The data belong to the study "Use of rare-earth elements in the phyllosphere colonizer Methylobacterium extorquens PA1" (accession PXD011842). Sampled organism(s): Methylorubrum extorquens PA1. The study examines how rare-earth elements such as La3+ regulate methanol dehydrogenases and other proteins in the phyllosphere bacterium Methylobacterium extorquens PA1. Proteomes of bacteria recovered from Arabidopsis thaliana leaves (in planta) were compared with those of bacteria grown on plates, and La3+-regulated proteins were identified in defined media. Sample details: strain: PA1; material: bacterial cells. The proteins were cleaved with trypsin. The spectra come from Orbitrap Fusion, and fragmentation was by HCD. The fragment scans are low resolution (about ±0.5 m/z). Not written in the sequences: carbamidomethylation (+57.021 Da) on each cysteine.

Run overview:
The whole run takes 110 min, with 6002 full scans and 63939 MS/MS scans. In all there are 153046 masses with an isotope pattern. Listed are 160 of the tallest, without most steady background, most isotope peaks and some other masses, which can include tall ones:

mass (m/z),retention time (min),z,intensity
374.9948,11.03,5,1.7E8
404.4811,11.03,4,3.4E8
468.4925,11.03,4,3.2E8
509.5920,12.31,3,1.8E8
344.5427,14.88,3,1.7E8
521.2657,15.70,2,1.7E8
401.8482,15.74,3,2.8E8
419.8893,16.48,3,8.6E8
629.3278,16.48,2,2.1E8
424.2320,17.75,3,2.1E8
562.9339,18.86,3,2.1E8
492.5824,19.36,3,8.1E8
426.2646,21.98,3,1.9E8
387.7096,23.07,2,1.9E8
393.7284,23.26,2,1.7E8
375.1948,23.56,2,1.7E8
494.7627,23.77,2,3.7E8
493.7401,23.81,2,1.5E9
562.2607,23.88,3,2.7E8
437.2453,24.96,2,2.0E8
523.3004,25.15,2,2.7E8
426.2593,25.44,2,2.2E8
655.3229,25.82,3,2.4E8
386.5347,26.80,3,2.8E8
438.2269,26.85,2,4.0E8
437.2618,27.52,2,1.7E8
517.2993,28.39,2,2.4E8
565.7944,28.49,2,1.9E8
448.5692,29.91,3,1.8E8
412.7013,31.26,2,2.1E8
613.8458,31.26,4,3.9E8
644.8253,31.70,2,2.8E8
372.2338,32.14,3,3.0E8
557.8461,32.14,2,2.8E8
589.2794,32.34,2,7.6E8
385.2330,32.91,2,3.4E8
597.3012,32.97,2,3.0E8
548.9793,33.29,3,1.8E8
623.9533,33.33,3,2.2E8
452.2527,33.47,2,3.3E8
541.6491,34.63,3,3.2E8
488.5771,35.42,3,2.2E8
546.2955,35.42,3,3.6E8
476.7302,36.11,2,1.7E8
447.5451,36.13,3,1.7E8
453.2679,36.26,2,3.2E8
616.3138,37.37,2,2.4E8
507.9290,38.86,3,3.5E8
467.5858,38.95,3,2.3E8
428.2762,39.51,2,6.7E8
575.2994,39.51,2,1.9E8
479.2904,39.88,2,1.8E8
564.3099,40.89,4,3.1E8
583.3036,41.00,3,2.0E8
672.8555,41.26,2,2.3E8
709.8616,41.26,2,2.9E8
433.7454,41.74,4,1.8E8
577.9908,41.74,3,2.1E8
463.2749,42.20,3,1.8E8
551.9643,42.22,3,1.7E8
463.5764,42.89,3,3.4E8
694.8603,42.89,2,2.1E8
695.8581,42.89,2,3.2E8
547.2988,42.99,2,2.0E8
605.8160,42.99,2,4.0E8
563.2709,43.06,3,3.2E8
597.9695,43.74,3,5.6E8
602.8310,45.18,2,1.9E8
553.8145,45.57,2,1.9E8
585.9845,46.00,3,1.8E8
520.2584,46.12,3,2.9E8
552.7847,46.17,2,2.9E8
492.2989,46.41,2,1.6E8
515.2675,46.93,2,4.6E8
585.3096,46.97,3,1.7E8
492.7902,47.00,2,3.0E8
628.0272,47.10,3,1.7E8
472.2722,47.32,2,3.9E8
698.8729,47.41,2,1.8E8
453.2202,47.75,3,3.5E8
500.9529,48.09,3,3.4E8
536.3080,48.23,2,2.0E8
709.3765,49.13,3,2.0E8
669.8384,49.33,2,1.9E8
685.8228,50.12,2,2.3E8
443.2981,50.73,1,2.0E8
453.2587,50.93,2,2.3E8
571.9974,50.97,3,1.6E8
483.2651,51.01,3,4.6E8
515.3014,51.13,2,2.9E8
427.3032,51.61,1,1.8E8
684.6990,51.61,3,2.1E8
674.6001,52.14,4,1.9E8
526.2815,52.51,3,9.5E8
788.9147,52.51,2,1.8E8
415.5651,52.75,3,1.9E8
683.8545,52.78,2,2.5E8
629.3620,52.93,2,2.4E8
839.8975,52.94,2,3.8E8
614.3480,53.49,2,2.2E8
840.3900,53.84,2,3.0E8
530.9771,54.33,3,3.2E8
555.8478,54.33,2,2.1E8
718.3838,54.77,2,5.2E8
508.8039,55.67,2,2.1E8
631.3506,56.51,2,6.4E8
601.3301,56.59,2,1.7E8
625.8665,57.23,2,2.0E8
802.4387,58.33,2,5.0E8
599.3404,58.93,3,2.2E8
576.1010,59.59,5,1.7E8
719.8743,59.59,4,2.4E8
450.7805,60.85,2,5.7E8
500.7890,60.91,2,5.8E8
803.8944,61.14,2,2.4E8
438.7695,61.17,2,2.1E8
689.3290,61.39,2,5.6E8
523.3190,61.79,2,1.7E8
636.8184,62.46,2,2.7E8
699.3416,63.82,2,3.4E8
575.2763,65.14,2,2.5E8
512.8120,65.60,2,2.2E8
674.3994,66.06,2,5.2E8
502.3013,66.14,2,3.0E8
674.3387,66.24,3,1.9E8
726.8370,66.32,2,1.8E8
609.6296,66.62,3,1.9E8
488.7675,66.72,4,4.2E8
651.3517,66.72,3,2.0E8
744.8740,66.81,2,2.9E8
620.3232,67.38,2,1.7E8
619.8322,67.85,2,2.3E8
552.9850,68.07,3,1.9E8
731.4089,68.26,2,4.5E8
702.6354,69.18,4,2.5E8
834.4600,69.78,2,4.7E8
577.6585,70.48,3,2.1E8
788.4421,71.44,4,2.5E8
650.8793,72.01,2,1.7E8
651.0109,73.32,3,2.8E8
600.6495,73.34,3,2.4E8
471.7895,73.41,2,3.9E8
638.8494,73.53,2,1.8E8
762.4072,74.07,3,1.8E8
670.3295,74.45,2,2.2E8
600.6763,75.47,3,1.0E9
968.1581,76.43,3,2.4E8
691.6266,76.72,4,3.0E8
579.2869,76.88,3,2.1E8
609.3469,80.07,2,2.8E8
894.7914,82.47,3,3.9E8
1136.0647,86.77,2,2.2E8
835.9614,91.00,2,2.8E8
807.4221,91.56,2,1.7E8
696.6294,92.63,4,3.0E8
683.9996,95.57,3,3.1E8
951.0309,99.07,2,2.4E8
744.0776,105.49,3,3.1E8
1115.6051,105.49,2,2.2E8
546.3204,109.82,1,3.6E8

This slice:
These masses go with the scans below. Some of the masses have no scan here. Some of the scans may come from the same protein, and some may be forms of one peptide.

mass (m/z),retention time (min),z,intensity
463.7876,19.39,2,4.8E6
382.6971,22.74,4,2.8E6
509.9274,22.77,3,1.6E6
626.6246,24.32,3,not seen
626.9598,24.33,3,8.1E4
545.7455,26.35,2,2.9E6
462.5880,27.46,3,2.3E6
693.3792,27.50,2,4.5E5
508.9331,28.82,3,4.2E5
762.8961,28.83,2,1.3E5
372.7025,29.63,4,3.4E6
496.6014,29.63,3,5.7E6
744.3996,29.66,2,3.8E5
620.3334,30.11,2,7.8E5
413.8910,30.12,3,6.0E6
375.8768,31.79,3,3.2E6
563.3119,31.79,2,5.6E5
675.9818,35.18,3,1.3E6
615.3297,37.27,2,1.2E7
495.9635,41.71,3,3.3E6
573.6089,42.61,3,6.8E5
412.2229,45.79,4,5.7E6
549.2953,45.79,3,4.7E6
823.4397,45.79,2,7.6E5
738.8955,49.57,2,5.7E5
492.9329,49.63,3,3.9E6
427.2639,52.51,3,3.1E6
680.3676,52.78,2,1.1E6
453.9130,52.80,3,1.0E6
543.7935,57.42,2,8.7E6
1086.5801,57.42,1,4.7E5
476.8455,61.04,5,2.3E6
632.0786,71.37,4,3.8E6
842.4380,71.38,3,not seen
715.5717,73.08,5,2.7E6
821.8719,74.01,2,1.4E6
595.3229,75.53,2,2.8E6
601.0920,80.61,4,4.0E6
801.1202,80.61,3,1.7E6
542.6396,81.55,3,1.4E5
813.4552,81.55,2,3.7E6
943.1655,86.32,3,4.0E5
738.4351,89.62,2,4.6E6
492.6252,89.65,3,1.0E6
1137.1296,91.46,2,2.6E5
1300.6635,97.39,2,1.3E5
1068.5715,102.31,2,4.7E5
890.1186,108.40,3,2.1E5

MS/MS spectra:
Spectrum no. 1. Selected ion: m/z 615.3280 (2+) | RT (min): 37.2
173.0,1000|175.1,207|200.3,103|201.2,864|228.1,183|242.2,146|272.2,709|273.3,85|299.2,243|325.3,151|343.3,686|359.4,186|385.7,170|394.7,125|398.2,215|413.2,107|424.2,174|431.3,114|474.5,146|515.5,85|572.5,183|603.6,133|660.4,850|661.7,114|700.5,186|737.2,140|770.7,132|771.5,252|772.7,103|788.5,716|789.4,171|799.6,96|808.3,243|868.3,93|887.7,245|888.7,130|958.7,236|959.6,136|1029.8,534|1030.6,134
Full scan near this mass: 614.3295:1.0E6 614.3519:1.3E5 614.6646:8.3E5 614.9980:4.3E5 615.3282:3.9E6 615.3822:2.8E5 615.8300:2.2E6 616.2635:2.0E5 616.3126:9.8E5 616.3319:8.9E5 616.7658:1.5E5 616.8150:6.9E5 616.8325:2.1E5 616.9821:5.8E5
Putative peptide: TVAAVQGEDALR
ID confidence: 99%
Alternatives: none close
From: NADH-quinone oxidoreductase subunit C (nuoC, A9W1N1, Methylorubrum extorquens)
Interpreted peaks: [(173.0, "a2"), (175.1, "y1"), (201.2, "b2"), (272.2, "b3"), (325.3, "b4-18"), (343.3, "b4"), (359.4, "y3"), (474.5, "y4"), (515.5, "y10^2"), (603.6, "y5"), (660.4, "y6"), (771.5, "y7-17"), (772.7, "y7-17 iso1"), (788.5, "y7"), (789.4, "y7 iso1"), (887.7, "y8"), (888.7, "y8 iso1"), (958.7, "y9"), (959.6, "y9 iso1"), (1029.8, "y10"), (1030.6, "y10 iso1")]

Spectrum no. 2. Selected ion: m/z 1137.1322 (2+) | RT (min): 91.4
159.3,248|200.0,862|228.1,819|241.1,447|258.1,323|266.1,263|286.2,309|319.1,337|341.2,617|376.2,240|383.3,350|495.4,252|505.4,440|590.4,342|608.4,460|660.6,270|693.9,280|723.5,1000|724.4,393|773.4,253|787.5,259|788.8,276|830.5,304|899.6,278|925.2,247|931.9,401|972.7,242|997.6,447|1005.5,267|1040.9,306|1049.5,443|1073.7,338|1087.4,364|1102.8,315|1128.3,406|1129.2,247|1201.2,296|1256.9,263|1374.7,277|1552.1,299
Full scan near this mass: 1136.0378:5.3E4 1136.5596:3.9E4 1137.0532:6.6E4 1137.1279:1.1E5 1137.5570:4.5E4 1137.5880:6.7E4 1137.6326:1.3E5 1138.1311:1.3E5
Putative peptide: AGHAGTLDPLASGILPIALGEATK
ID confidence: 90%
Alternatives: none close
From: tRNA pseudouridine synthase B (truB, A0AAX3W976, Methylorubrum extorquens)
Interpreted peaks: [(266.1, "b3"), (319.1, "y3 or b4-18"), (376.2, "b5-18"), (495.4, "b6"), (505.4, "y5"), (590.4, "b7-18"), (608.4, "b7"), (723.5, "b8"), (724.4, "b8 iso1"), (899.6, "y9"), (1128.3, "p-18^2"), (1374.7, "b15")]

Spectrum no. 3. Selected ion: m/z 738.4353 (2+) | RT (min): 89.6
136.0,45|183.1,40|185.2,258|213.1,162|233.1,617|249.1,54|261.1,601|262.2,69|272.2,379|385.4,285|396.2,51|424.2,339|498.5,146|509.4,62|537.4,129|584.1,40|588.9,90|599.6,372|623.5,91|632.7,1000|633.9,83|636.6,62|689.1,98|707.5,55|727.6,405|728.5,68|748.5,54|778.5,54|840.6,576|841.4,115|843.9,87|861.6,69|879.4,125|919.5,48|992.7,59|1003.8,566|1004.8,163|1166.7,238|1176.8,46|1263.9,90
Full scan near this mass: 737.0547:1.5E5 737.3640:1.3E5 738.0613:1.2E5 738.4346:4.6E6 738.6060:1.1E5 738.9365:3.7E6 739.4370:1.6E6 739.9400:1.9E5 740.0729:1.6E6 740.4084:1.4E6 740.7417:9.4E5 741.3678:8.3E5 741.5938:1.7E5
Putative peptide: VLPYYIQTILPR
ID confidence: 99%
Alternatives: none close
From: 2,3-bisphosphoglycerate-dependent phosphoglycerate mutase (gpmA, A9W5P5, Methylorubrum extorquens)
Interpreted peaks: [(136.0, "Imm-Y"), (185.2, "a2"), (213.1, "b2"), (272.2, "y2"), (385.4, "y3"), (498.5, "y4"), (584.1, "y9^2"), (599.6, "y5"), (623.5, "y10-18^2"), (632.7, "y10^2"), (636.6, "b5"), (689.1, "y11^2"), (727.6, "y6"), (728.5, "y6 iso1"), (840.6, "y7"), (1003.8, "y8"), (1004.8, "y8 iso1"), (1166.7, "y9"), (1176.8, "a10"), (1263.9, "y10")]

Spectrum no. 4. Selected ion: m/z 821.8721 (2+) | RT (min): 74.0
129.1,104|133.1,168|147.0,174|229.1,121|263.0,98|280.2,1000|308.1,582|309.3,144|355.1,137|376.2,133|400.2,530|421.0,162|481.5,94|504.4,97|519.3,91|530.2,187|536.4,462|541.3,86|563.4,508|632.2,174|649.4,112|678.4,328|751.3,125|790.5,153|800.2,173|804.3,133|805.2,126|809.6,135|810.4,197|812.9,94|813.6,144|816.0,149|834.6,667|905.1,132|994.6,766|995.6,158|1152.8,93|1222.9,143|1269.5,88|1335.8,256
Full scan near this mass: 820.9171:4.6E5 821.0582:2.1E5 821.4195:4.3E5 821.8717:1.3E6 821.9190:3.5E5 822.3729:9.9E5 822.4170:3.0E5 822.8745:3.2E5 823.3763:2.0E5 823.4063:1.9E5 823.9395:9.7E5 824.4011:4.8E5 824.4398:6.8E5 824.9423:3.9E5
Putative peptide: CFIDICGVDYPQR
ID confidence: 99%
Alternatives: none close
From: NADH-quinone oxidoreductase subunit C (nuoC, A9W1N1, Methylorubrum extorquens)
Interpreted peaks: [(133.1, "a1"), (280.2, "a2"), (308.1, "b2"), (400.2, "y3"), (536.4, "b4"), (563.4, "y4"), (649.4, "b5"), (678.4, "y5"), (809.6, "b6"), (812.9, "p-18^2"), (834.6, "y7"), (994.6, "y8"), (995.6, "y8 iso1"), (1222.9, "y10"), (1335.8, "y11")]

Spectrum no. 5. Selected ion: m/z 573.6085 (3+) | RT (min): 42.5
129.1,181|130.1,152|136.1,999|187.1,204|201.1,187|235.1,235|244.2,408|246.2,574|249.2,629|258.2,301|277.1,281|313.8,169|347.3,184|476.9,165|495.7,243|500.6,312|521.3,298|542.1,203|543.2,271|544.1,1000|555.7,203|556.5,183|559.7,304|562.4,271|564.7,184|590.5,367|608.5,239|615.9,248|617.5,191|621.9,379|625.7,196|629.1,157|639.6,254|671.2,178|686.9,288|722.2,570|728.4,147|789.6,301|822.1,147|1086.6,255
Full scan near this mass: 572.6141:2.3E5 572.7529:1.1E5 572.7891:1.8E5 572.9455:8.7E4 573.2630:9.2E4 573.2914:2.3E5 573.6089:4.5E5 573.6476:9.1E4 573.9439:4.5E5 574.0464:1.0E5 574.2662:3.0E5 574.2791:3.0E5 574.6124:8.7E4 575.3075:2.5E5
Putative peptide: LYAEGVPHADYAADAR
ID confidence: 40%
Alternatives: none close
From: protein O-GlcNAc transferase (BK022_02445, A0A1S1P9V9, Methylorubrum extorquens), if the peptide is right
Interpreted peaks: [(136.1, "Imm-Y"), (246.2, "y2"), (249.2, "a2"), (277.1, "b2"), (495.7, "y9^2"), (544.1, "y10^2"), (621.9, "y12^2"), (722.2, "y14^2"), (728.4, "b14-18^2"), (1086.6, "y10")]

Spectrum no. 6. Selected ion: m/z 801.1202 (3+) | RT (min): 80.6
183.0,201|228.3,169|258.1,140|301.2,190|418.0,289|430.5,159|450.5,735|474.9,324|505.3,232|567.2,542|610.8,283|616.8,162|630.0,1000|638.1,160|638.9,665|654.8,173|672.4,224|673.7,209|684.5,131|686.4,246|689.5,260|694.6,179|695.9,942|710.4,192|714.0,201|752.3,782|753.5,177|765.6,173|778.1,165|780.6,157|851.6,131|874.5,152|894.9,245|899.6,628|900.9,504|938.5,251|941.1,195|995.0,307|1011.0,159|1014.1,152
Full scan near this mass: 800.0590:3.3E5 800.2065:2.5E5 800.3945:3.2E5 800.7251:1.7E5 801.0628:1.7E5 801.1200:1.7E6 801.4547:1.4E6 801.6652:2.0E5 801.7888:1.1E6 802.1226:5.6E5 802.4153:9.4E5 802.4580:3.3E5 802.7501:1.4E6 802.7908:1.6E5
Against scan 2, the neutral mass is about 128.09 Da heavier. Shared peaks include scan 2's y5 and y9. Shifted by that mass: scan 2's b8 to 851.6 (b9 here).
Putative peptide: KAGHAGTLDPLASGILPIALGEATK
ID confidence: 90%
Alternatives: none close
From: tRNA pseudouridine synthase B (truB, A0AAX3W976, Methylorubrum extorquens)
Interpreted peaks: [(301.2, "y3-18"), (450.5, "y9^2"), (474.9, "b10^2"), (505.3, "y5"), (567.2, "b12^2"), (630.0, "b14-18^2"), (638.9, "b14^2"), (672.4, "y7-17"), (689.5, "y7"), (695.9, "b15^2"), (752.3, "b16^2"), (851.6, "b9"), (899.6, "y9")]

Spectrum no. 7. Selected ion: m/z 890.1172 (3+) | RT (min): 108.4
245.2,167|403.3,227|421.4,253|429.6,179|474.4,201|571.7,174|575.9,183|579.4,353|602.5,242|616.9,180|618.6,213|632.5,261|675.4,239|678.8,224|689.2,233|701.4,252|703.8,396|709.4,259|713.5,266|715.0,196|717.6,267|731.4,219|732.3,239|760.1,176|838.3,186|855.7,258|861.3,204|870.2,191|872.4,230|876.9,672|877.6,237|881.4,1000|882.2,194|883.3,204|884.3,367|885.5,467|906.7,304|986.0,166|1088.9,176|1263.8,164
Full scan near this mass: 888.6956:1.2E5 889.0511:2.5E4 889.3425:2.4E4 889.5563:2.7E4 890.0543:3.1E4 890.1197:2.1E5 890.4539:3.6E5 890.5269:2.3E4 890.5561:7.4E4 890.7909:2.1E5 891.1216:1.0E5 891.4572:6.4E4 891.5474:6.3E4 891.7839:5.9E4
Putative peptide: TRPSPFGYPFLLGFDEIEQALDR
ID confidence: 90%
Alternatives: none close
From: Heat-shock protein Hsp20 (BK022_09830, A0A1S1P559, Methylorubrum extorquens)
Interpreted peaks: [(403.3, "y3"), (474.4, "y4"), (575.9, "b10^2"), (602.5, "y5"), (618.6, "y10^2"), (632.5, "b11^2"), (689.2, "b12^2"), (703.8, "y12^2"), (713.5, "y6-18"), (717.6, "b13^2"), (731.4, "y6"), (760.1, "y13^2"), (884.3, "p-18^3"), (906.7, "b8"), (1263.8, "b11")]

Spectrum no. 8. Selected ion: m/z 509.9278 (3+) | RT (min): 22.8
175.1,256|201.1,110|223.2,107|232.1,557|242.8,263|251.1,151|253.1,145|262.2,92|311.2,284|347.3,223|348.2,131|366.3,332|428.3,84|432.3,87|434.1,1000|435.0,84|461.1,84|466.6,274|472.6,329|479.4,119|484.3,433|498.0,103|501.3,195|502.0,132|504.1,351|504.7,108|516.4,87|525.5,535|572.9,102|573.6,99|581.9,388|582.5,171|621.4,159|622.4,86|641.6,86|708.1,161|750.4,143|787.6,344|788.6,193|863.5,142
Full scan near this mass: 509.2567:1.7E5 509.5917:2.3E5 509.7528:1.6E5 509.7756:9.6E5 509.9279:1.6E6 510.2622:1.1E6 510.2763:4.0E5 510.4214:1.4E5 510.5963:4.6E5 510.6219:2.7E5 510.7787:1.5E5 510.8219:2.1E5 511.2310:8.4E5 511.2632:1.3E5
Putative peptide: IDHLSVIEHHGDR
ID confidence: 99%
Alternatives: none close
From: tRNA pseudouridine synthase B (truB, A0AAX3W976, Methylorubrum extorquens)
Interpreted peaks: [(175.1, "y1"), (201.1, "a2"), (242.8, "y4^2"), (251.1, "y6^3"), (311.2, "y5^2"), (347.3, "y3"), (366.3, "b3"), (432.3, "y7^2"), (434.1, "y11^3"), (472.6, "y12^3"), (479.4, "b4"), (484.3, "y4"), (504.1, "p-18^3"), (516.4, "y9-18^2"), (525.5, "y9^2"), (572.9, "y10-18^2"), (581.9, "y10^2"), (621.4, "y5"), (622.4, "y5 iso1"), (708.1, "y12^2"), (750.4, "y6"), (863.5, "y7")]

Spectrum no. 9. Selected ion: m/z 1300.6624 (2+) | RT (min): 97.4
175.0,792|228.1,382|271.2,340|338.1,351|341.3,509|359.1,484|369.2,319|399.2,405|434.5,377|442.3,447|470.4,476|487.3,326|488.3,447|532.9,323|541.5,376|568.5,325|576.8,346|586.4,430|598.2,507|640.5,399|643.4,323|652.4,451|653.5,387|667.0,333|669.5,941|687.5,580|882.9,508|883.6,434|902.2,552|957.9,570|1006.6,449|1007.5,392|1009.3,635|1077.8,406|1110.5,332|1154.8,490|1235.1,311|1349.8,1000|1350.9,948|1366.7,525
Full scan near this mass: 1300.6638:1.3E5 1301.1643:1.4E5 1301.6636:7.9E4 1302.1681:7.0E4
Putative peptide: VQTDAATPVPSAIPVFPAANWYER
ID confidence: 90%
Alternatives: none close
From: NADH-quinone oxidoreductase subunit C (nuoC, A9W1N1, Methylorubrum extorquens)
Interpreted peaks: [(228.1, "b2"), (586.4, "b6"), (669.5, "b7-18"), (687.5, "b7"), (883.6, "b9"), (957.9, "y17^2"), (1006.6, "y8"), (1349.8, "y11"), (1350.9, "y11 iso1")]

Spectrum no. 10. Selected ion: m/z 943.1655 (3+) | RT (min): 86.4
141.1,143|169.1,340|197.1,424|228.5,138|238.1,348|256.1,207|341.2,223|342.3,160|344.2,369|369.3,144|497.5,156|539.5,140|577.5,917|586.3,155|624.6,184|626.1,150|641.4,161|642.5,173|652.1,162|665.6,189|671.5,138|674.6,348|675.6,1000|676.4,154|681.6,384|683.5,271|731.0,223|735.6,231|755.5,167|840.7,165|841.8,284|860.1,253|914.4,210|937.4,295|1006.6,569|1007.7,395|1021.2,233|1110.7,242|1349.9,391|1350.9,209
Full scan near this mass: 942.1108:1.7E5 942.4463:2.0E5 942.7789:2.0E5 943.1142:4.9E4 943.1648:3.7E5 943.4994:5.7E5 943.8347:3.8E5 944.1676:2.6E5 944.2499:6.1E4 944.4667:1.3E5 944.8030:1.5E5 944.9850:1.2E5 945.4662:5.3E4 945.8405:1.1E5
Relative to scan 9, the neutral mass is about 227.16 Da heavier. Shared peaks include that scan's y8 and y11. Shifted by that mass: scan 9's b7 to 914.4 (b9 here), b9 to 1110.7 (b11 here).
Putative peptide: VKVQTDAATPVPSAIPVFPAANWYER
ID confidence: 90%
Alternatives: none close
From: NADH-quinone oxidoreductase subunit C (nuoC, A9W1N1, Methylorubrum extorquens)
Interpreted peaks: [(228.5, "b4^2 or b2"), (539.5, "b5-17"), (577.5, "y9^2"), (671.5, "b6"), (674.6, "b14-18^2"), (675.6, "y11^2"), (683.5, "b14^2"), (731.0, "b15-18^2"), (914.4, "b9"), (937.4, "p-18^3"), (1006.6, "y8"), (1007.7, "y8 iso1"), (1110.7, "b11"), (1349.9, "y11"), (1350.9, "y11 iso1")]

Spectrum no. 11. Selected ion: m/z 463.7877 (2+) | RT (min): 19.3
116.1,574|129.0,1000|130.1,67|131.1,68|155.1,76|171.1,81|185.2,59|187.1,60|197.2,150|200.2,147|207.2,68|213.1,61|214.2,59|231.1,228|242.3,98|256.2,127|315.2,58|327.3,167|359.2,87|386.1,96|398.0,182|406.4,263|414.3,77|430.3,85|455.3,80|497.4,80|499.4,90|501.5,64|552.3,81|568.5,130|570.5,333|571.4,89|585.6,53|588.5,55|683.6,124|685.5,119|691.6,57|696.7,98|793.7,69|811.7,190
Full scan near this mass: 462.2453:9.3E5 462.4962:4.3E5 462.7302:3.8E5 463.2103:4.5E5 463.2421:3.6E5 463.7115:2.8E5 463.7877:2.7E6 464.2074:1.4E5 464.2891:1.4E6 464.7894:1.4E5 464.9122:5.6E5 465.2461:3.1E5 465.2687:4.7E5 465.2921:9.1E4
Putative peptide: KIAIAAKDP
ID confidence: 99%
Alternatives: none close
From: Heat-shock protein Hsp20 (BK022_09830, A0A1S1P559, Methylorubrum extorquens)
Interpreted peaks: [(116.1, "y1"), (213.1, "y2-18"), (231.1, "y2"), (242.3, "b2"), (359.2, "y3"), (406.4, "b8^2"), (430.3, "y4"), (497.4, "b5"), (501.5, "y5"), (568.5, "b6"), (685.5, "y7")]

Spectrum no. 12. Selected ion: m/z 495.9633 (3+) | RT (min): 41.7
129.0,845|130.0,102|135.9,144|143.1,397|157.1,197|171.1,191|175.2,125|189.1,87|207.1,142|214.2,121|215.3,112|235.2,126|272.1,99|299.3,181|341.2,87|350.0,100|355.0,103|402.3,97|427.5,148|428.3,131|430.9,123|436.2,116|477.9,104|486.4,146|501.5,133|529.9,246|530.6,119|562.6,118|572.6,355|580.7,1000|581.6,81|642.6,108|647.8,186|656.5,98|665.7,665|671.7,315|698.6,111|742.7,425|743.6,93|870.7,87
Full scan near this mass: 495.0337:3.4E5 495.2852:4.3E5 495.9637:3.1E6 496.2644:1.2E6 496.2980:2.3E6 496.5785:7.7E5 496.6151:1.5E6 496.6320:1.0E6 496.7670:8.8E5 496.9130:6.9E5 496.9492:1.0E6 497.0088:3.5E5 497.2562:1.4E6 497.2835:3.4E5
Putative peptide: GVGITSTQAVAVVKR
ID confidence: 99%
Alternatives: none close
From: tRNA pseudouridine synthase B (truB, A0AAX3W976, Methylorubrum extorquens)
Interpreted peaks: [(129.0, "a2"), (157.1, "b2"), (175.2, "y1"), (214.2, "b3"), (299.3, "a4"), (402.3, "y3"), (436.2, "y8^2"), (486.4, "y9^2"), (501.5, "y4"), (529.9, "y10^2"), (572.6, "y5"), (580.7, "y11^2"), (656.5, "b14^2 or y13-18^2"), (665.7, "y13^2"), (671.7, "y6"), (742.7, "y7"), (743.6, "y7 iso1"), (870.7, "y8")]

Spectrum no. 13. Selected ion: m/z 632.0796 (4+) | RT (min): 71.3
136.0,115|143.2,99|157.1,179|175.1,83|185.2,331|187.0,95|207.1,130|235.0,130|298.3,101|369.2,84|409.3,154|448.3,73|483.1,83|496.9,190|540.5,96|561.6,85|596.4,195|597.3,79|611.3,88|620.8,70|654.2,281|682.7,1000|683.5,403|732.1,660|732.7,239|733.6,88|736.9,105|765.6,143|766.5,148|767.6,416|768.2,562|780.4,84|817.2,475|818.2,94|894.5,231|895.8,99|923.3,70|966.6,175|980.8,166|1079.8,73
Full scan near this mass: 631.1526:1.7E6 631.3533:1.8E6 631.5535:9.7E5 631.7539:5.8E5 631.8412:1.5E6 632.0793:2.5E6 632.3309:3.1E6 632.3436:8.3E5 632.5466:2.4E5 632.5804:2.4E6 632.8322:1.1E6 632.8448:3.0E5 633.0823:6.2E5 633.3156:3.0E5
Putative peptide: AYATCGGVLVAVGDVERGELVPHR
ID confidence: 90%
Alternatives: none close
From: tRNA pseudouridine synthase B (truB, A0AAX3W976, Methylorubrum extorquens)
Interpreted peaks: [(136.0, "Imm-Y"), (175.1, "y1"), (207.1, "a2"), (235.0, "b2"), (409.3, "y3"), (496.9, "b10^2"), (682.7, "y12^2"), (732.1, "y13^2"), (767.6, "y14^2"), (780.4, "b8"), (817.2, "y15^2"), (923.3, "y17^2")]

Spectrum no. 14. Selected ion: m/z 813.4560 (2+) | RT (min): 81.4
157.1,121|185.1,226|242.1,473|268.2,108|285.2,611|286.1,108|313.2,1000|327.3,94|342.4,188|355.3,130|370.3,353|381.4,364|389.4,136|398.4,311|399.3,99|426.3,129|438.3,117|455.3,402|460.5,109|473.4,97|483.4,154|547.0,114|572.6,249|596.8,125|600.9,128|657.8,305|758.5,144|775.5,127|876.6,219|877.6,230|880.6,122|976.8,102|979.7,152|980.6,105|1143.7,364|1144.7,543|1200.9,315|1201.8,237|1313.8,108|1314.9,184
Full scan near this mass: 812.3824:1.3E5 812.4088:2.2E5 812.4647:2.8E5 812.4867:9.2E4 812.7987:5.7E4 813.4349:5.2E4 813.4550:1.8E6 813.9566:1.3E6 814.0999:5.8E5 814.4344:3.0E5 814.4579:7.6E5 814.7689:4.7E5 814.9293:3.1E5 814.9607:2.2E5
Putative peptide: IAGALGPAVTEWAITR
ID confidence: 99%
Alternatives: none close
From: NADH-quinone oxidoreductase subunit C (nuoC, A9W1N1, Methylorubrum extorquens)
Interpreted peaks: [(157.1, "a2 or y1-18"), (185.1, "b2"), (242.1, "b3"), (285.2, "a4"), (313.2, "b4"), (389.4, "y3"), (398.4, "a5"), (426.3, "b5"), (460.5, "y4"), (483.4, "b6"), (572.6, "y10^2"), (600.9, "y11^2"), (657.8, "y12^2"), (758.5, "y6-17"), (775.5, "y6"), (876.6, "y7"), (1143.7, "y10"), (1200.9, "y11"), (1201.8, "y11 iso1"), (1313.8, "y12")]

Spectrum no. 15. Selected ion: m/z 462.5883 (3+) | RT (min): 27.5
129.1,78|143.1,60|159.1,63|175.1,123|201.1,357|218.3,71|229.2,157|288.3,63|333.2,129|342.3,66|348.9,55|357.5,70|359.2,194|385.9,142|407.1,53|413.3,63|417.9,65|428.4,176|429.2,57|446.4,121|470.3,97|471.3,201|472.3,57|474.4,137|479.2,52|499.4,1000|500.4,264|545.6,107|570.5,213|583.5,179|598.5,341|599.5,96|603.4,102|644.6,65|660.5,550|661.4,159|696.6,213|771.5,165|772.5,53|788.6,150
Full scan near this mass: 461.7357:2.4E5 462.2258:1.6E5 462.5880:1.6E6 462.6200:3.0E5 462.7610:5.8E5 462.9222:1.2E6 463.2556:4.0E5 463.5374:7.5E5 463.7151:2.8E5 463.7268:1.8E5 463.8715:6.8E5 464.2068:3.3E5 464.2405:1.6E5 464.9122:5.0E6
Against scan 1, this peptide measures about 156.10 Da heavier. The peaks in common include scan 1's y1, y3, y4, y5, y6 and y7. Moved by the same mass: that scan's b3 to 428.4 (b4 here), b4 to 499.4 (b5 here).
Putative peptide: RTVAAVQGEDALR
ID confidence: 99%
Alternatives: none close
From: NADH-quinone oxidoreductase subunit C (nuoC, A9W1N1, Methylorubrum extorquens)
Interpreted peaks: [(175.1, "y1"), (288.3, "y2"), (342.3, "y3-17"), (359.2, "y3"), (385.9, "y7-18^2"), (428.4, "b4"), (474.4, "y4"), (499.4, "b5"), (500.4, "b5 iso1"), (598.5, "b6"), (599.5, "b6 iso1"), (603.4, "y5"), (660.5, "y6"), (661.4, "y6 iso1"), (771.5, "y7-17"), (772.5, "y7-17 iso1"), (788.6, "y7")]

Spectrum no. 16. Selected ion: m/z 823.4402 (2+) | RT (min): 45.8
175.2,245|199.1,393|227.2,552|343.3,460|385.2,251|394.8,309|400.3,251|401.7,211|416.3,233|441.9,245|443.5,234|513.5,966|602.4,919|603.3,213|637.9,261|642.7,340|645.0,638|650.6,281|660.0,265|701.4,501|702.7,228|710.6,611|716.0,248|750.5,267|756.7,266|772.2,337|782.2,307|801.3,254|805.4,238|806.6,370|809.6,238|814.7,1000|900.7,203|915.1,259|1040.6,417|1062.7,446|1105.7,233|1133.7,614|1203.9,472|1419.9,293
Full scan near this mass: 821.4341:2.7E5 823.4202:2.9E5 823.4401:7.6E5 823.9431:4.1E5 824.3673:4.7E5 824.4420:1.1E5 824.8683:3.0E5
Putative peptide: LLTDYGFEGHPLRK
ID confidence: 99%
Alternatives: none close
From: NADH-quinone oxidoreductase subunit C (nuoC, A9W1N1, Methylorubrum extorquens)
Interpreted peaks: [(199.1, "a2"), (227.2, "b2"), (416.3, "y3"), (443.5, "b4"), (513.5, "y4"), (602.4, "y10^2"), (650.6, "y5"), (660.0, "y11^2"), (710.6, "y12^2"), (750.5, "b13^2"), (814.7, "p-18^2"), (1040.6, "y9"), (1105.7, "a10"), (1133.7, "b10"), (1203.9, "y10"), (1419.9, "y12")]

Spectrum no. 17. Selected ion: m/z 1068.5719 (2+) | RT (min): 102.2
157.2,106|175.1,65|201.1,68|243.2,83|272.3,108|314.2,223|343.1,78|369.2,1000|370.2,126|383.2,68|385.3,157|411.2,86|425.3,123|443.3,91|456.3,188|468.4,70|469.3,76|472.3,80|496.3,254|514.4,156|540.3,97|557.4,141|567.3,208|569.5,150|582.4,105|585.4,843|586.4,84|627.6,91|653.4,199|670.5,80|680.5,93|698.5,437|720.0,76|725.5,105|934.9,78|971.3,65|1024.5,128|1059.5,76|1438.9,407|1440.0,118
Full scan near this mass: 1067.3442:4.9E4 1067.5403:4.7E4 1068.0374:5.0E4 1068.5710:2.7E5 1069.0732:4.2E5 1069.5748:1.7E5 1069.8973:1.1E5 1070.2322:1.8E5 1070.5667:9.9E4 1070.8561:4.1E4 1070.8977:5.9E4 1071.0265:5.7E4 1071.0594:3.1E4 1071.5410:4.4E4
Putative peptide: EALEAALPAFVGEIEQVPPR
ID confidence: 99%
Alternatives: none close
From: tRNA pseudouridine synthase B (truB, A0AAX3W976, Methylorubrum extorquens)
Interpreted peaks: [(157.2, "y1-18"), (175.1, "y1"), (201.1, "b2"), (272.3, "y2"), (314.2, "b3"), (369.2, "y3"), (370.2, "y3 iso1"), (425.3, "b4-18"), (443.3, "b4"), (468.4, "y4"), (496.3, "b5-18"), (514.4, "b5"), (557.4, "a6"), (567.3, "b6-18"), (585.4, "b6"), (586.4, "b6 iso1"), (670.5, "a7"), (680.5, "b7-18"), (698.5, "b7"), (720.0, "y13^2"), (725.5, "y6"), (1024.5, "y9"), (1059.5, "p-18^2"), (1438.9, "y13"), (1440.0, "y13 iso1")]

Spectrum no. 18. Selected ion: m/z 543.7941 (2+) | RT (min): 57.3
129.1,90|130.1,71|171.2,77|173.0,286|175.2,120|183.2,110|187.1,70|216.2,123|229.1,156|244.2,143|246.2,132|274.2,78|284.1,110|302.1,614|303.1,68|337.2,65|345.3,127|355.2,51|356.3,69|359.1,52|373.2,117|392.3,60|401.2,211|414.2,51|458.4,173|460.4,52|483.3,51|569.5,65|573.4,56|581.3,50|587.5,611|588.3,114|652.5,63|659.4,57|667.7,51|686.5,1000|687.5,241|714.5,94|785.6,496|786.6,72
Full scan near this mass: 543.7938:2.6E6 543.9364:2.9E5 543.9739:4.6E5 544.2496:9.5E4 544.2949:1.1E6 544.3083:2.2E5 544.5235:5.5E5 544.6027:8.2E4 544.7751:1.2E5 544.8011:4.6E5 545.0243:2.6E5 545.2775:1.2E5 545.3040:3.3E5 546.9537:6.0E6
Putative peptide: DGEVVELVAR
ID confidence: 99%
Alternatives: none close
From: tRNA pseudouridine synthase B (truB, A0AAX3W976, Methylorubrum extorquens)
Interpreted peaks: [(173.0, "b2"), (175.2, "y1"), (246.2, "y2"), (274.2, "a3"), (284.1, "b3-18"), (302.1, "b3"), (345.3, "y3"), (373.2, "a4"), (401.2, "b4"), (458.4, "y4"), (483.3, "b5-17"), (569.5, "y5-18"), (587.5, "y5"), (588.3, "y5 iso1"), (686.5, "y6"), (687.5, "y6 iso1"), (714.5, "a7"), (785.6, "y7"), (786.6, "y7 iso1")]

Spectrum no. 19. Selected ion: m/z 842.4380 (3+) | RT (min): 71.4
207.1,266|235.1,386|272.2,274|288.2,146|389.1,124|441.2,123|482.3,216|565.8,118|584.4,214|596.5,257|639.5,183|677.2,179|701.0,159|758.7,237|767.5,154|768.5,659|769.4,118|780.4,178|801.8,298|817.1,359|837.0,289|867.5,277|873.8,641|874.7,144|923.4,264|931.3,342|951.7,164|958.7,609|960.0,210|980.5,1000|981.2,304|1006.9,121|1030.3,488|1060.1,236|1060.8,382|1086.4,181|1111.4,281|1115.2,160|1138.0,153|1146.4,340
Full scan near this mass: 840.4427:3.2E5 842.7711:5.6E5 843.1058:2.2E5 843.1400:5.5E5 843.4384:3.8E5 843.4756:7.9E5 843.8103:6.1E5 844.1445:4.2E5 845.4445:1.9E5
The same neutral mass as scan 13, in a different charge state and at about the same time. The peaks in common include that scan's b2, b8, y14^2, y15^2 and y17^2.
Putative peptide: AYATCGGVLVAVGDVERGELVPHR
ID confidence: 90%
Alternatives: none close
From: tRNA pseudouridine synthase B (truB, A0AAX3W976, Methylorubrum extorquens)
Interpreted peaks: [(207.1, "a2"), (235.1, "b2"), (288.2, "b3-18"), (389.1, "b4-18"), (482.3, "y8^2 or y13-18^3"), (596.5, "y10^2"), (758.7, "y14-18^2 or y22-18^3"), (767.5, "y14^2"), (780.4, "b8"), (817.1, "y15^2"), (873.8, "y16^2"), (923.4, "y17^2"), (951.7, "y18^2"), (980.5, "y19^2"), (1060.1, "y20^2"), (1146.4, "y22^2")]

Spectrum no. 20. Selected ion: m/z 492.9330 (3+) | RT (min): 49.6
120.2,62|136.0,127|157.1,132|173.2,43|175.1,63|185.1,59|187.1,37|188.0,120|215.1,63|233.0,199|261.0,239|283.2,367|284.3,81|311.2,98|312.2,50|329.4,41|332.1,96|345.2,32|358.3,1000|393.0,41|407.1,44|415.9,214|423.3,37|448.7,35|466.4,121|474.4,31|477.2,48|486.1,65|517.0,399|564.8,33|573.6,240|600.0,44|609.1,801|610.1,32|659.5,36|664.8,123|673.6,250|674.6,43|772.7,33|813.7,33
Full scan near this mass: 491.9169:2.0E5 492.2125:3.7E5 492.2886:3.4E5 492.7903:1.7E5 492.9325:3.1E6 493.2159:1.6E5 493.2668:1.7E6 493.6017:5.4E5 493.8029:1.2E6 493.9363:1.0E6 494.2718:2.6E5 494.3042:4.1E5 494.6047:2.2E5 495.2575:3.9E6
Putative peptide: MEAITTN[Deamidated]GITLRR
ID confidence: 95%
Alternatives: none close
From: NADH-quinone oxidoreductase subunit C (nuoC, A9W1N1, Methylorubrum extorquens)
Interpreted peaks: [(157.1, "y1-18"), (175.1, "y1"), (233.0, "a2"), (261.0, "b2"), (311.2, "y8^3"), (332.1, "b3"), (358.3, "y6^2"), (415.9, "y7^2"), (466.4, "y8^2"), (517.0, "y9^2"), (573.6, "y10^2"), (609.1, "y11^2"), (664.8, "y12-18^2 or y12-17^2"), (673.6, "y12^2")]

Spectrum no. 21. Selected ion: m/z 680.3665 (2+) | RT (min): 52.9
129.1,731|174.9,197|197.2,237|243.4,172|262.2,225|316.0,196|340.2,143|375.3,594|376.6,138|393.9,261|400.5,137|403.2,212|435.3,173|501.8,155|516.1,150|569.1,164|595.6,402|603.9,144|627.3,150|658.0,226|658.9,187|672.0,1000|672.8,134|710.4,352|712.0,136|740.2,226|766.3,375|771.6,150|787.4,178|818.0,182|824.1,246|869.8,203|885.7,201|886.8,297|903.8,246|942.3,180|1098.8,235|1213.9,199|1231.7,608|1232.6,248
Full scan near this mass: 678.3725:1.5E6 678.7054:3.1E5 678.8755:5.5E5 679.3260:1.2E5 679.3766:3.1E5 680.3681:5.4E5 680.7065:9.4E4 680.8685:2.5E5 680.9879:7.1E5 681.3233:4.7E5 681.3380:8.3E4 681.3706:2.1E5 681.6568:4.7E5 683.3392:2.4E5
Putative peptide: KNDVSGWVVLDK
ID confidence: 99%
Alternatives: none close
From: tRNA pseudouridine synthase B (truB, A0AAX3W976, Methylorubrum extorquens)
Interpreted peaks: [(129.1, "y1-18"), (243.4, "b2"), (262.2, "y2"), (340.2, "b3-18"), (375.3, "y3"), (501.8, "y9^2"), (787.4, "b7"), (885.7, "y8-18"), (886.8, "b8 or y8-17"), (903.8, "y8"), (1098.8, "b10"), (1213.9, "b11"), (1231.7, "y11"), (1232.6, "y11 iso1")]

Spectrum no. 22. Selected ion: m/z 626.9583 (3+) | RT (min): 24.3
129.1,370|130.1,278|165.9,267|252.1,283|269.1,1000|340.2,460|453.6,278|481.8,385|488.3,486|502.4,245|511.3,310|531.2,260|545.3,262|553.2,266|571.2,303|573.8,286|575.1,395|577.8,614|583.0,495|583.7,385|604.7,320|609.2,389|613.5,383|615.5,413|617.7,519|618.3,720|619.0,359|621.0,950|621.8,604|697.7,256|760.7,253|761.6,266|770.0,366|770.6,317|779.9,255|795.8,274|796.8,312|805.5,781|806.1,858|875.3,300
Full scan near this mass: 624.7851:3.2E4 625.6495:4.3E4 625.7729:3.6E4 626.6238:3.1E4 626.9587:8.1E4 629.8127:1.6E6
Putative peptide: MHACGHDGHTAMLLGAAK at M+1
ID confidence: 70%
Alternatives: none close
From: Amidohydrolase (KEC54_15155, A0AAX3W9A0, Methylorubrum extorquens), if the peptide is right
Interpreted peaks: [(129.1, "y1-18"), (269.1, "b2"), (340.2, "b3"), (502.4, "b9^2"), (553.2, "b10^2"), (583.0, "y17^3"), (621.0, "p-18^3"), (770.0, "y15^2"), (795.8, "b15^2"), (805.5, "y16^2"), (875.3, "y9")]

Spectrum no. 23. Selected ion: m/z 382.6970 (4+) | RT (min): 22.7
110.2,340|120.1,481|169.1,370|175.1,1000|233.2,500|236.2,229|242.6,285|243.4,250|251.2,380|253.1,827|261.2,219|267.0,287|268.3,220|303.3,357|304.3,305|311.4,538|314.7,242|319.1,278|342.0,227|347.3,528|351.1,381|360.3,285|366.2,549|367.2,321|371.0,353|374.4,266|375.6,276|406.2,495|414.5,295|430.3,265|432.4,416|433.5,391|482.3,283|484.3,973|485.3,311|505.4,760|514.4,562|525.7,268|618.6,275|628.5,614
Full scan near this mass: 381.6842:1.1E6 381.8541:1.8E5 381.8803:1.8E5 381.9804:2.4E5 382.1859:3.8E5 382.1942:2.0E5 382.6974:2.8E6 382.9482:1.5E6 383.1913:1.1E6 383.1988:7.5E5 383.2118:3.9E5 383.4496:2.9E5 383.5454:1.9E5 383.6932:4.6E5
The same neutral mass as scan 8, in a different charge state and at about the same time. Shared peaks include scan 8's b3, y1, y3, y4, y4^2, y7^2 and y9^2.
Putative peptide: IDHLSVIEHHGDR
ID confidence: 99%
Alternatives: none close
From: tRNA pseudouridine synthase B (truB, A0AAX3W976, Methylorubrum extorquens)
Interpreted peaks: [(110.2, "Imm-H"), (175.1, "y1"), (242.6, "y4^2"), (347.3, "y3"), (366.2, "b3"), (375.6, "y6^2"), (432.4, "y7^2"), (484.3, "y4"), (485.3, "y4 iso1"), (525.7, "y9^2")]

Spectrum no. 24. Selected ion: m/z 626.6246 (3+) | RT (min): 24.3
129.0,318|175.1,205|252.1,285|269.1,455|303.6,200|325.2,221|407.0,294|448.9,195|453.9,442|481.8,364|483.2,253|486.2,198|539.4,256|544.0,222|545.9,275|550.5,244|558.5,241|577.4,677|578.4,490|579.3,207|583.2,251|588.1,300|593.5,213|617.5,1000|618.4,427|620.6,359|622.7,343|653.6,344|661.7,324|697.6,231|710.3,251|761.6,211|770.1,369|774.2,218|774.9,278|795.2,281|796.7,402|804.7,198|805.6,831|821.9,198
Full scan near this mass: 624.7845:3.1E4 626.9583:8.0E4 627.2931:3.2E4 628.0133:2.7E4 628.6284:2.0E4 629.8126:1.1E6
Putative peptide: MHACGHDGHTAMLLGAAK
ID confidence: 90%
Alternatives: none close
From: Amidohydrolase (KEC54_15155, A0AAX3W9A0, Methylorubrum extorquens)
Interpreted peaks: [(129.0, "y1-18"), (269.1, "b2"), (583.2, "y17^3"), (588.1, "b11^2"), (620.6, "p-18^3"), (653.6, "b12^2"), (661.7, "y13^2"), (710.3, "b13^2"), (770.1, "y15^2"), (774.2, "y8"), (795.2, "b15^2"), (805.6, "y16^2"), (821.9, "b16-18^2")]

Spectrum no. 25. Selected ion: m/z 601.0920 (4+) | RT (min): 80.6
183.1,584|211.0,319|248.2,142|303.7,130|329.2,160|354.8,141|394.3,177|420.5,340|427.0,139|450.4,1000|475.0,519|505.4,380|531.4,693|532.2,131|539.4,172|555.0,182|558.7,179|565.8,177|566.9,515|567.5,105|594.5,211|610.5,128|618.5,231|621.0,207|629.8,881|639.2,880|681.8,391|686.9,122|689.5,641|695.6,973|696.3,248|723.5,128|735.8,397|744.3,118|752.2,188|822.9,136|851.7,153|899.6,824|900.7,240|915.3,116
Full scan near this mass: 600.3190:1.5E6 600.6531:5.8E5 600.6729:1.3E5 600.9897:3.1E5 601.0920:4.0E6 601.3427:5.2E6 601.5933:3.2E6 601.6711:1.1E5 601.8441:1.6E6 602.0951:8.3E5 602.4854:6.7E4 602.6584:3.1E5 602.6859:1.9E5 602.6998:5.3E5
The same neutral mass as scan 6, in a different charge state and at about the same time. The peaks in common include scan 6's b12^2, b14^2, b15^2, b16^2, y5, y7, y9 and y9^2.
Putative peptide: KAGHAGTLDPLASGILPIALGEATK
ID confidence: 99%
Alternatives: none close
From: tRNA pseudouridine synthase B (truB, A0AAX3W976, Methylorubrum extorquens)
Interpreted peaks: [(248.2, "y2"), (394.3, "b4"), (450.4, "y9^2"), (475.0, "b10^2"), (505.4, "y5"), (531.4, "b11^2"), (566.9, "b12^2"), (610.5, "b13^2"), (618.5, "y6"), (639.2, "b14^2"), (689.5, "y7"), (695.6, "b15^2"), (752.2, "b16^2"), (851.7, "b9"), (899.6, "y9"), (900.7, "y9 iso1")]

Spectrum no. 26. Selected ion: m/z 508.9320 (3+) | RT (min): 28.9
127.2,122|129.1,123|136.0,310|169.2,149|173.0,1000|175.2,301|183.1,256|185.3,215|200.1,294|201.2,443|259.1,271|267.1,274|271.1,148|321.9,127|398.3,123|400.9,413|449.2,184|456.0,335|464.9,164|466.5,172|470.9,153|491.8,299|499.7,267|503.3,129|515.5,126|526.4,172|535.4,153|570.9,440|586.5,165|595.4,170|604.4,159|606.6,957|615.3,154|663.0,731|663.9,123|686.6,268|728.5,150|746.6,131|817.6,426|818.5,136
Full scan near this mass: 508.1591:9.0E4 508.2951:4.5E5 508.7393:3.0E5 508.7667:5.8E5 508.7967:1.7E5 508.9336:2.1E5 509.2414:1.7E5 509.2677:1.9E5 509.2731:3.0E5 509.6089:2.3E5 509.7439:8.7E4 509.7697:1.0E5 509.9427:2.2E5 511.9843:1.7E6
Putative peptide: TVIAAECGKGTYVR
ID confidence: 99%
Alternatives: none close
From: tRNA pseudouridine synthase B (truB, A0AAX3W976, Methylorubrum extorquens)
Interpreted peaks: [(136.0, "Imm-Y"), (173.0, "a2"), (175.2, "y1"), (183.1, "b2-18"), (201.2, "b2"), (470.9, "y8^2"), (503.3, "p-18^3"), (535.4, "y9^2"), (570.9, "y10^2"), (595.4, "y5"), (606.6, "y11^2"), (663.0, "y12^2")]

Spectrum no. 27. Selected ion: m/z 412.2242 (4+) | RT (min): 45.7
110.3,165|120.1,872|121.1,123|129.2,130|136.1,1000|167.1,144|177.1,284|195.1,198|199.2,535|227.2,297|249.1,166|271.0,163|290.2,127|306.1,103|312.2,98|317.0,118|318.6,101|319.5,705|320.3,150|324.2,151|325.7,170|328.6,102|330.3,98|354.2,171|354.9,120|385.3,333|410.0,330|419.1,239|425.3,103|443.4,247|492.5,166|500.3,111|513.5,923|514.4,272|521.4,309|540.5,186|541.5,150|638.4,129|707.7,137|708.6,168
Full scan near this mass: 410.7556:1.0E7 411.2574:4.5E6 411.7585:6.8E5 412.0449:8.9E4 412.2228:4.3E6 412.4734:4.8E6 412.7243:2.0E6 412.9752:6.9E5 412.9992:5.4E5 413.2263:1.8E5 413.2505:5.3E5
The same neutral mass as scan 16, in a different charge state and at about the same time. Recurring here: scan 16's b2, b4 and y4.
Putative peptide: LLTDYGFEGHPLRK
ID confidence: 99%
Alternatives: none close
From: NADH-quinone oxidoreductase subunit C (nuoC, A9W1N1, Methylorubrum extorquens)
Interpreted peaks: [(110.3, "Imm-H"), (120.1, "Imm-F"), (129.2, "y1-18"), (136.1, "Imm-Y"), (199.2, "a2"), (227.2, "b2"), (419.1, "y7^2"), (425.3, "b4-18"), (443.4, "b4"), (492.5, "y8^2"), (513.5, "y4"), (514.4, "y4 iso1"), (707.7, "y6")]

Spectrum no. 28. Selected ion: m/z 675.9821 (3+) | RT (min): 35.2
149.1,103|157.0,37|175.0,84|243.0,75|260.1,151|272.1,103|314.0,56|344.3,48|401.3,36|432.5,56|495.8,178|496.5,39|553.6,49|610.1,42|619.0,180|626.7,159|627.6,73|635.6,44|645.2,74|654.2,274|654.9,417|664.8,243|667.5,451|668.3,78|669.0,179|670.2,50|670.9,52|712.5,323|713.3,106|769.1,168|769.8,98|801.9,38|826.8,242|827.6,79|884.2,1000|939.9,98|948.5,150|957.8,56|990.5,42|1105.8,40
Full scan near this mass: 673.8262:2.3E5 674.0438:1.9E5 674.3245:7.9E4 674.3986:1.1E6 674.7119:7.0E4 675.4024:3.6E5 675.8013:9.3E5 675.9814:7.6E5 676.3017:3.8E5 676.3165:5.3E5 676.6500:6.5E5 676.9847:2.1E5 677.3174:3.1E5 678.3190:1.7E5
Putative peptide: MQDDISPERAGEAPQEPR
ID confidence: 99%
Alternatives: none close
From: tRNA pseudouridine synthase B (truB, A0AAX3W976, Methylorubrum extorquens)
Interpreted peaks: [(157.0, "y1-18"), (175.0, "y1"), (243.0, "b2-17"), (260.1, "b2"), (272.1, "y2"), (314.0, "y5^2"), (401.3, "y3"), (669.0, "y12^2"), (712.5, "y13^2"), (769.1, "y14^2"), (826.8, "y15^2"), (884.2, "y16^2")]

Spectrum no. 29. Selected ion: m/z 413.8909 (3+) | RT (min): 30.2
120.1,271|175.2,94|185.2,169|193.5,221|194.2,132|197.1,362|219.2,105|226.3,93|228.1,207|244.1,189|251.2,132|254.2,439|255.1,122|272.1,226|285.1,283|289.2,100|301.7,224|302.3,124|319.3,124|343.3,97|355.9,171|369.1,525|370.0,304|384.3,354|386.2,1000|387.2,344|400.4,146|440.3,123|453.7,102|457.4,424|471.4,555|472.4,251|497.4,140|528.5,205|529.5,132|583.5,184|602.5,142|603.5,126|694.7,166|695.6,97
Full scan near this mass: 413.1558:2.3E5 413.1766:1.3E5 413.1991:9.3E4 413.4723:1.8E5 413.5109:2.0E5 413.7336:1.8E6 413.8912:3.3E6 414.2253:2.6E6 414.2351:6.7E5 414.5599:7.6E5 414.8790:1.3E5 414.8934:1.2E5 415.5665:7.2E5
Putative peptide: VFHLGGTAAPRN
ID confidence: 90%
Alternatives: none close
From: tRNA pseudouridine synthase B (truB, A0AAX3W976, Methylorubrum extorquens)
Interpreted peaks: [(120.1, "Imm-F"), (219.2, "a2"), (289.2, "y2"), (384.3, "b3"), (386.2, "y3"), (387.2, "y3 iso1"), (440.3, "y4-17"), (457.4, "y4"), (497.4, "b4 or y10^2")]

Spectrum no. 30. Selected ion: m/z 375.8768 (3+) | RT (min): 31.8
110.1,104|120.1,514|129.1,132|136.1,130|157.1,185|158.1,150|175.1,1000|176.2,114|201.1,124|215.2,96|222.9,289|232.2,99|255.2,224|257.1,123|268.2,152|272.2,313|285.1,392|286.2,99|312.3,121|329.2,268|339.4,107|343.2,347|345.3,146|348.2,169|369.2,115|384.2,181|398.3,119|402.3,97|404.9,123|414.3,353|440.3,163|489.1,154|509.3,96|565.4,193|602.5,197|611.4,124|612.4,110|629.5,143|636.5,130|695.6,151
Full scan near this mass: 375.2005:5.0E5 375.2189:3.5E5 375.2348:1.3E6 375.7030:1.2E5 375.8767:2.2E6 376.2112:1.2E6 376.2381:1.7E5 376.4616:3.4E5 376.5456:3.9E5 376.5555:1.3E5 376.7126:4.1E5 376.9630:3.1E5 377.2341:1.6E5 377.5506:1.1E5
Relative to scan 29, the neutral mass is about 114.04 Da lighter. The peaks in common include that scan's b3. Moved by the same mass: that scan's y2 to 175.1 (y1 here), y3 to 272.2 (y2 here), y4 to 343.2 (y3 here).
Putative peptide: VFHLGGTAAPR
ID confidence: 99%
Alternatives: none close
From: tRNA pseudouridine synthase B (truB, A0AAX3W976, Methylorubrum extorquens)
Interpreted peaks: [(110.1, "Imm-H"), (120.1, "Imm-F"), (157.1, "y1-18"), (175.1, "y1"), (255.2, "y2-17"), (272.2, "y2"), (343.2, "y3"), (384.2, "b3"), (414.3, "y4"), (440.3, "y9^2"), (611.4, "b6"), (629.5, "y7")]

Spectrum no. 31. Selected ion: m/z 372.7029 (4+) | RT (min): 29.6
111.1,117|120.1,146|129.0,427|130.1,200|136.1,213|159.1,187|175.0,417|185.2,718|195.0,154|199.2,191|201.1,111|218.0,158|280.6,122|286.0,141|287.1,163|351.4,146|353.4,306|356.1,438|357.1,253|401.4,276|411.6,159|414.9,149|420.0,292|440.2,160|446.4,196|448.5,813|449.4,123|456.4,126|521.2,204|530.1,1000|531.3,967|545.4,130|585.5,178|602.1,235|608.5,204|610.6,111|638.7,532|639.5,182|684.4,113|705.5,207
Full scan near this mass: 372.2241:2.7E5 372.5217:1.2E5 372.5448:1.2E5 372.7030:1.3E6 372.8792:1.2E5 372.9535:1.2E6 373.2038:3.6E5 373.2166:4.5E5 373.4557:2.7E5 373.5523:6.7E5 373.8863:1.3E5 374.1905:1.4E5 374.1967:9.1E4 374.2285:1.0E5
Putative peptide: VLGCYGHVSALRR
ID confidence: 99%
Alternatives: none close
From: tRNA pseudouridine synthase B (truB, A0AAX3W976, Methylorubrum extorquens)
Interpreted peaks: [(136.1, "Imm-Y"), (175.0, "y1"), (185.2, "a2"), (351.4, "y6^2"), (420.0, "y7^2"), (448.5, "y8^2"), (530.1, "y9^2"), (638.7, "y11^2")]

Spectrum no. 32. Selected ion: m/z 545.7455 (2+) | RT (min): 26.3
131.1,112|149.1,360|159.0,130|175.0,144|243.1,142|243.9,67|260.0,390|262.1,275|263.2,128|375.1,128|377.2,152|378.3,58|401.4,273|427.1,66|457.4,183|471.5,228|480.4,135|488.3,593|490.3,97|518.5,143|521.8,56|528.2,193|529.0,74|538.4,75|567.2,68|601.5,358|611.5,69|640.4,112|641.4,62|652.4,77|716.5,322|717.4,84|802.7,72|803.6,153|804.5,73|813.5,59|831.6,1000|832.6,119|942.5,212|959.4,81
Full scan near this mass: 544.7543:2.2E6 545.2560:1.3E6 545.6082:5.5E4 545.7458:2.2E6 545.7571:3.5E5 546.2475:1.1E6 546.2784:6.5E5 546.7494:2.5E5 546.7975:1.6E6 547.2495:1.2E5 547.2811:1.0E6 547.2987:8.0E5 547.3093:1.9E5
Putative peptide: MQDDISPER
ID confidence: 99%
Alternatives: none close
From: tRNA pseudouridine synthase B (truB, A0AAX3W976, Methylorubrum extorquens)
Interpreted peaks: [(175.0, "y1"), (243.1, "b2-17"), (260.0, "b2"), (375.1, "b3"), (401.4, "y3"), (480.4, "y8^2"), (488.3, "y4"), (490.3, "b4"), (601.5, "y5"), (716.5, "y6"), (717.4, "y6 iso1"), (813.5, "y7-18"), (831.6, "y7"), (832.6, "y7 iso1"), (942.5, "y8-17"), (959.4, "y8")]

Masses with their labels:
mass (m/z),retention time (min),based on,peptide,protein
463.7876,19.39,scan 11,KIAIAAKDP,Heat-shock protein Hsp20 (A0A1S1P559)
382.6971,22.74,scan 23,IDHLSVIEHHGDR,truB
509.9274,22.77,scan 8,IDHLSVIEHHGDR,truB
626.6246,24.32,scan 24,MHACGHDGHTAMLLGAAK,Amidohydrolase (A0AAX3W9A0)
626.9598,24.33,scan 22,MHACGHDGHTAMLLGAAK at M+1 (uncertain),"Amidohydrolase (A0AAX3W9A0), if the peptide is right"
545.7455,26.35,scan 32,MQDDISPER,truB
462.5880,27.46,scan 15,RTVAAVQGEDALR,nuoC
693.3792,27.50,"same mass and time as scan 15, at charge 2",RTVAAVQGEDALR,nuoC
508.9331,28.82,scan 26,TVIAAECGKGTYVR,truB
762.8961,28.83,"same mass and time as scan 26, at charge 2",TVIAAECGKGTYVR,truB
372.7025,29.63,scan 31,VLGCYGHVSALRR,truB
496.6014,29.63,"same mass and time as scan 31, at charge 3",VLGCYGHVSALRR,truB
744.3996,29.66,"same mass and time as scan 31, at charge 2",VLGCYGHVSALRR,truB
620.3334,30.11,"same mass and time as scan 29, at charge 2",VFHLGGTAAPRN,truB
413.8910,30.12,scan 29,VFHLGGTAAPRN,truB
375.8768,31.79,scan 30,VFHLGGTAAPR,truB
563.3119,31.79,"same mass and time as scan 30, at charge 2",VFHLGGTAAPR,truB
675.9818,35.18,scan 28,MQDDISPERAGEAPQEPR,truB
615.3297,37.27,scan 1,TVAAVQGEDALR,nuoC
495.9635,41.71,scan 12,GVGITSTQAVAVVKR,truB
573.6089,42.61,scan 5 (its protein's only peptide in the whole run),LYAEGVPHADYAADAR (only a guess),"protein O-GlcNAc transferase (A0A1S1P9V9), if the peptide is right (rests on one peptide)"
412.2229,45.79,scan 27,LLTDYGFEGHPLRK,nuoC
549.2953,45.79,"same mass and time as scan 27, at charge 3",LLTDYGFEGHPLRK,nuoC
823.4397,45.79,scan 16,LLTDYGFEGHPLRK,nuoC
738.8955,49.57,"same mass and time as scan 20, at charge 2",MEAITTN[Deamidated]GITLRR,nuoC
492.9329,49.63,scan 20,MEAITTN[Deamidated]GITLRR,nuoC
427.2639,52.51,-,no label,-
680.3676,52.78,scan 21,KNDVSGWVVLDK,truB
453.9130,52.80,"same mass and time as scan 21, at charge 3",KNDVSGWVVLDK,truB
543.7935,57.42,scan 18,DGEVVELVAR,truB
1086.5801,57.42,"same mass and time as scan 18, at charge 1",DGEVVELVAR,truB
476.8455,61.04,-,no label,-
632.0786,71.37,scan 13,AYATCGGVLVAVGDVERGELVPHR,truB
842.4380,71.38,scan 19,AYATCGGVLVAVGDVERGELVPHR,truB
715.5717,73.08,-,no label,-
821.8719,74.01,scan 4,CFIDICGVDYPQR,nuoC
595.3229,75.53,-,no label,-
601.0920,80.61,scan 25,KAGHAGTLDPLASGILPIALGEATK,truB
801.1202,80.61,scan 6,KAGHAGTLDPLASGILPIALGEATK,truB
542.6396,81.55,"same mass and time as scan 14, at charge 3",IAGALGPAVTEWAITR,nuoC
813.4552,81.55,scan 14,IAGALGPAVTEWAITR,nuoC
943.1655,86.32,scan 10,VKVQTDAATPVPSAIPVFPAANWYER,nuoC
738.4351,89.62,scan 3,VLPYYIQTILPR,gpmA
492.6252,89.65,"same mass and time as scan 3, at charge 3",VLPYYIQTILPR,gpmA
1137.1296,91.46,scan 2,AGHAGTLDPLASGILPIALGEATK,truB
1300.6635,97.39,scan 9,VQTDAATPVPSAIPVFPAANWYER,nuoC
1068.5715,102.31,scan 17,EALEAALPAFVGEIEQVPPR,truB
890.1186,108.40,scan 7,TRPSPFGYPFLLGFDEIEQALDR,Heat-shock protein Hsp20 (A0A1S1P559)

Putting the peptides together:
- Scans 1, 4, 9, 10, 14, 15, 16, 20 and 27: 8 peptides of NADH-quinone oxidoreductase subunit C (nuoC, A9W1N1, Methylorubrum extorquens). These scans cover residues 1-25, 31-46, 75-87, 108-133 and 152-165 of its 219 residues.
- Scans 2, 6, 8, 12, 13, 17, 18, 19, 21, 23, 25, 26, 28, 29, 30, 31 and 32: 14 peptides of tRNA pseudouridine synthase B (truB, A0AAX3W976, Methylorubrum extorquens). These scans cover residues 1-18, 45-71, 77-101, 143-162, 179-188, 192-218, 227-239 and 306-341 of its 341 residues.
- Scans 7 and 11: 2 peptides of Heat-shock protein Hsp20 (BK022_09830, A0A1S1P559, Methylorubrum extorquens). These scans cover residues 2-24 and 135-143 of its 143 residues.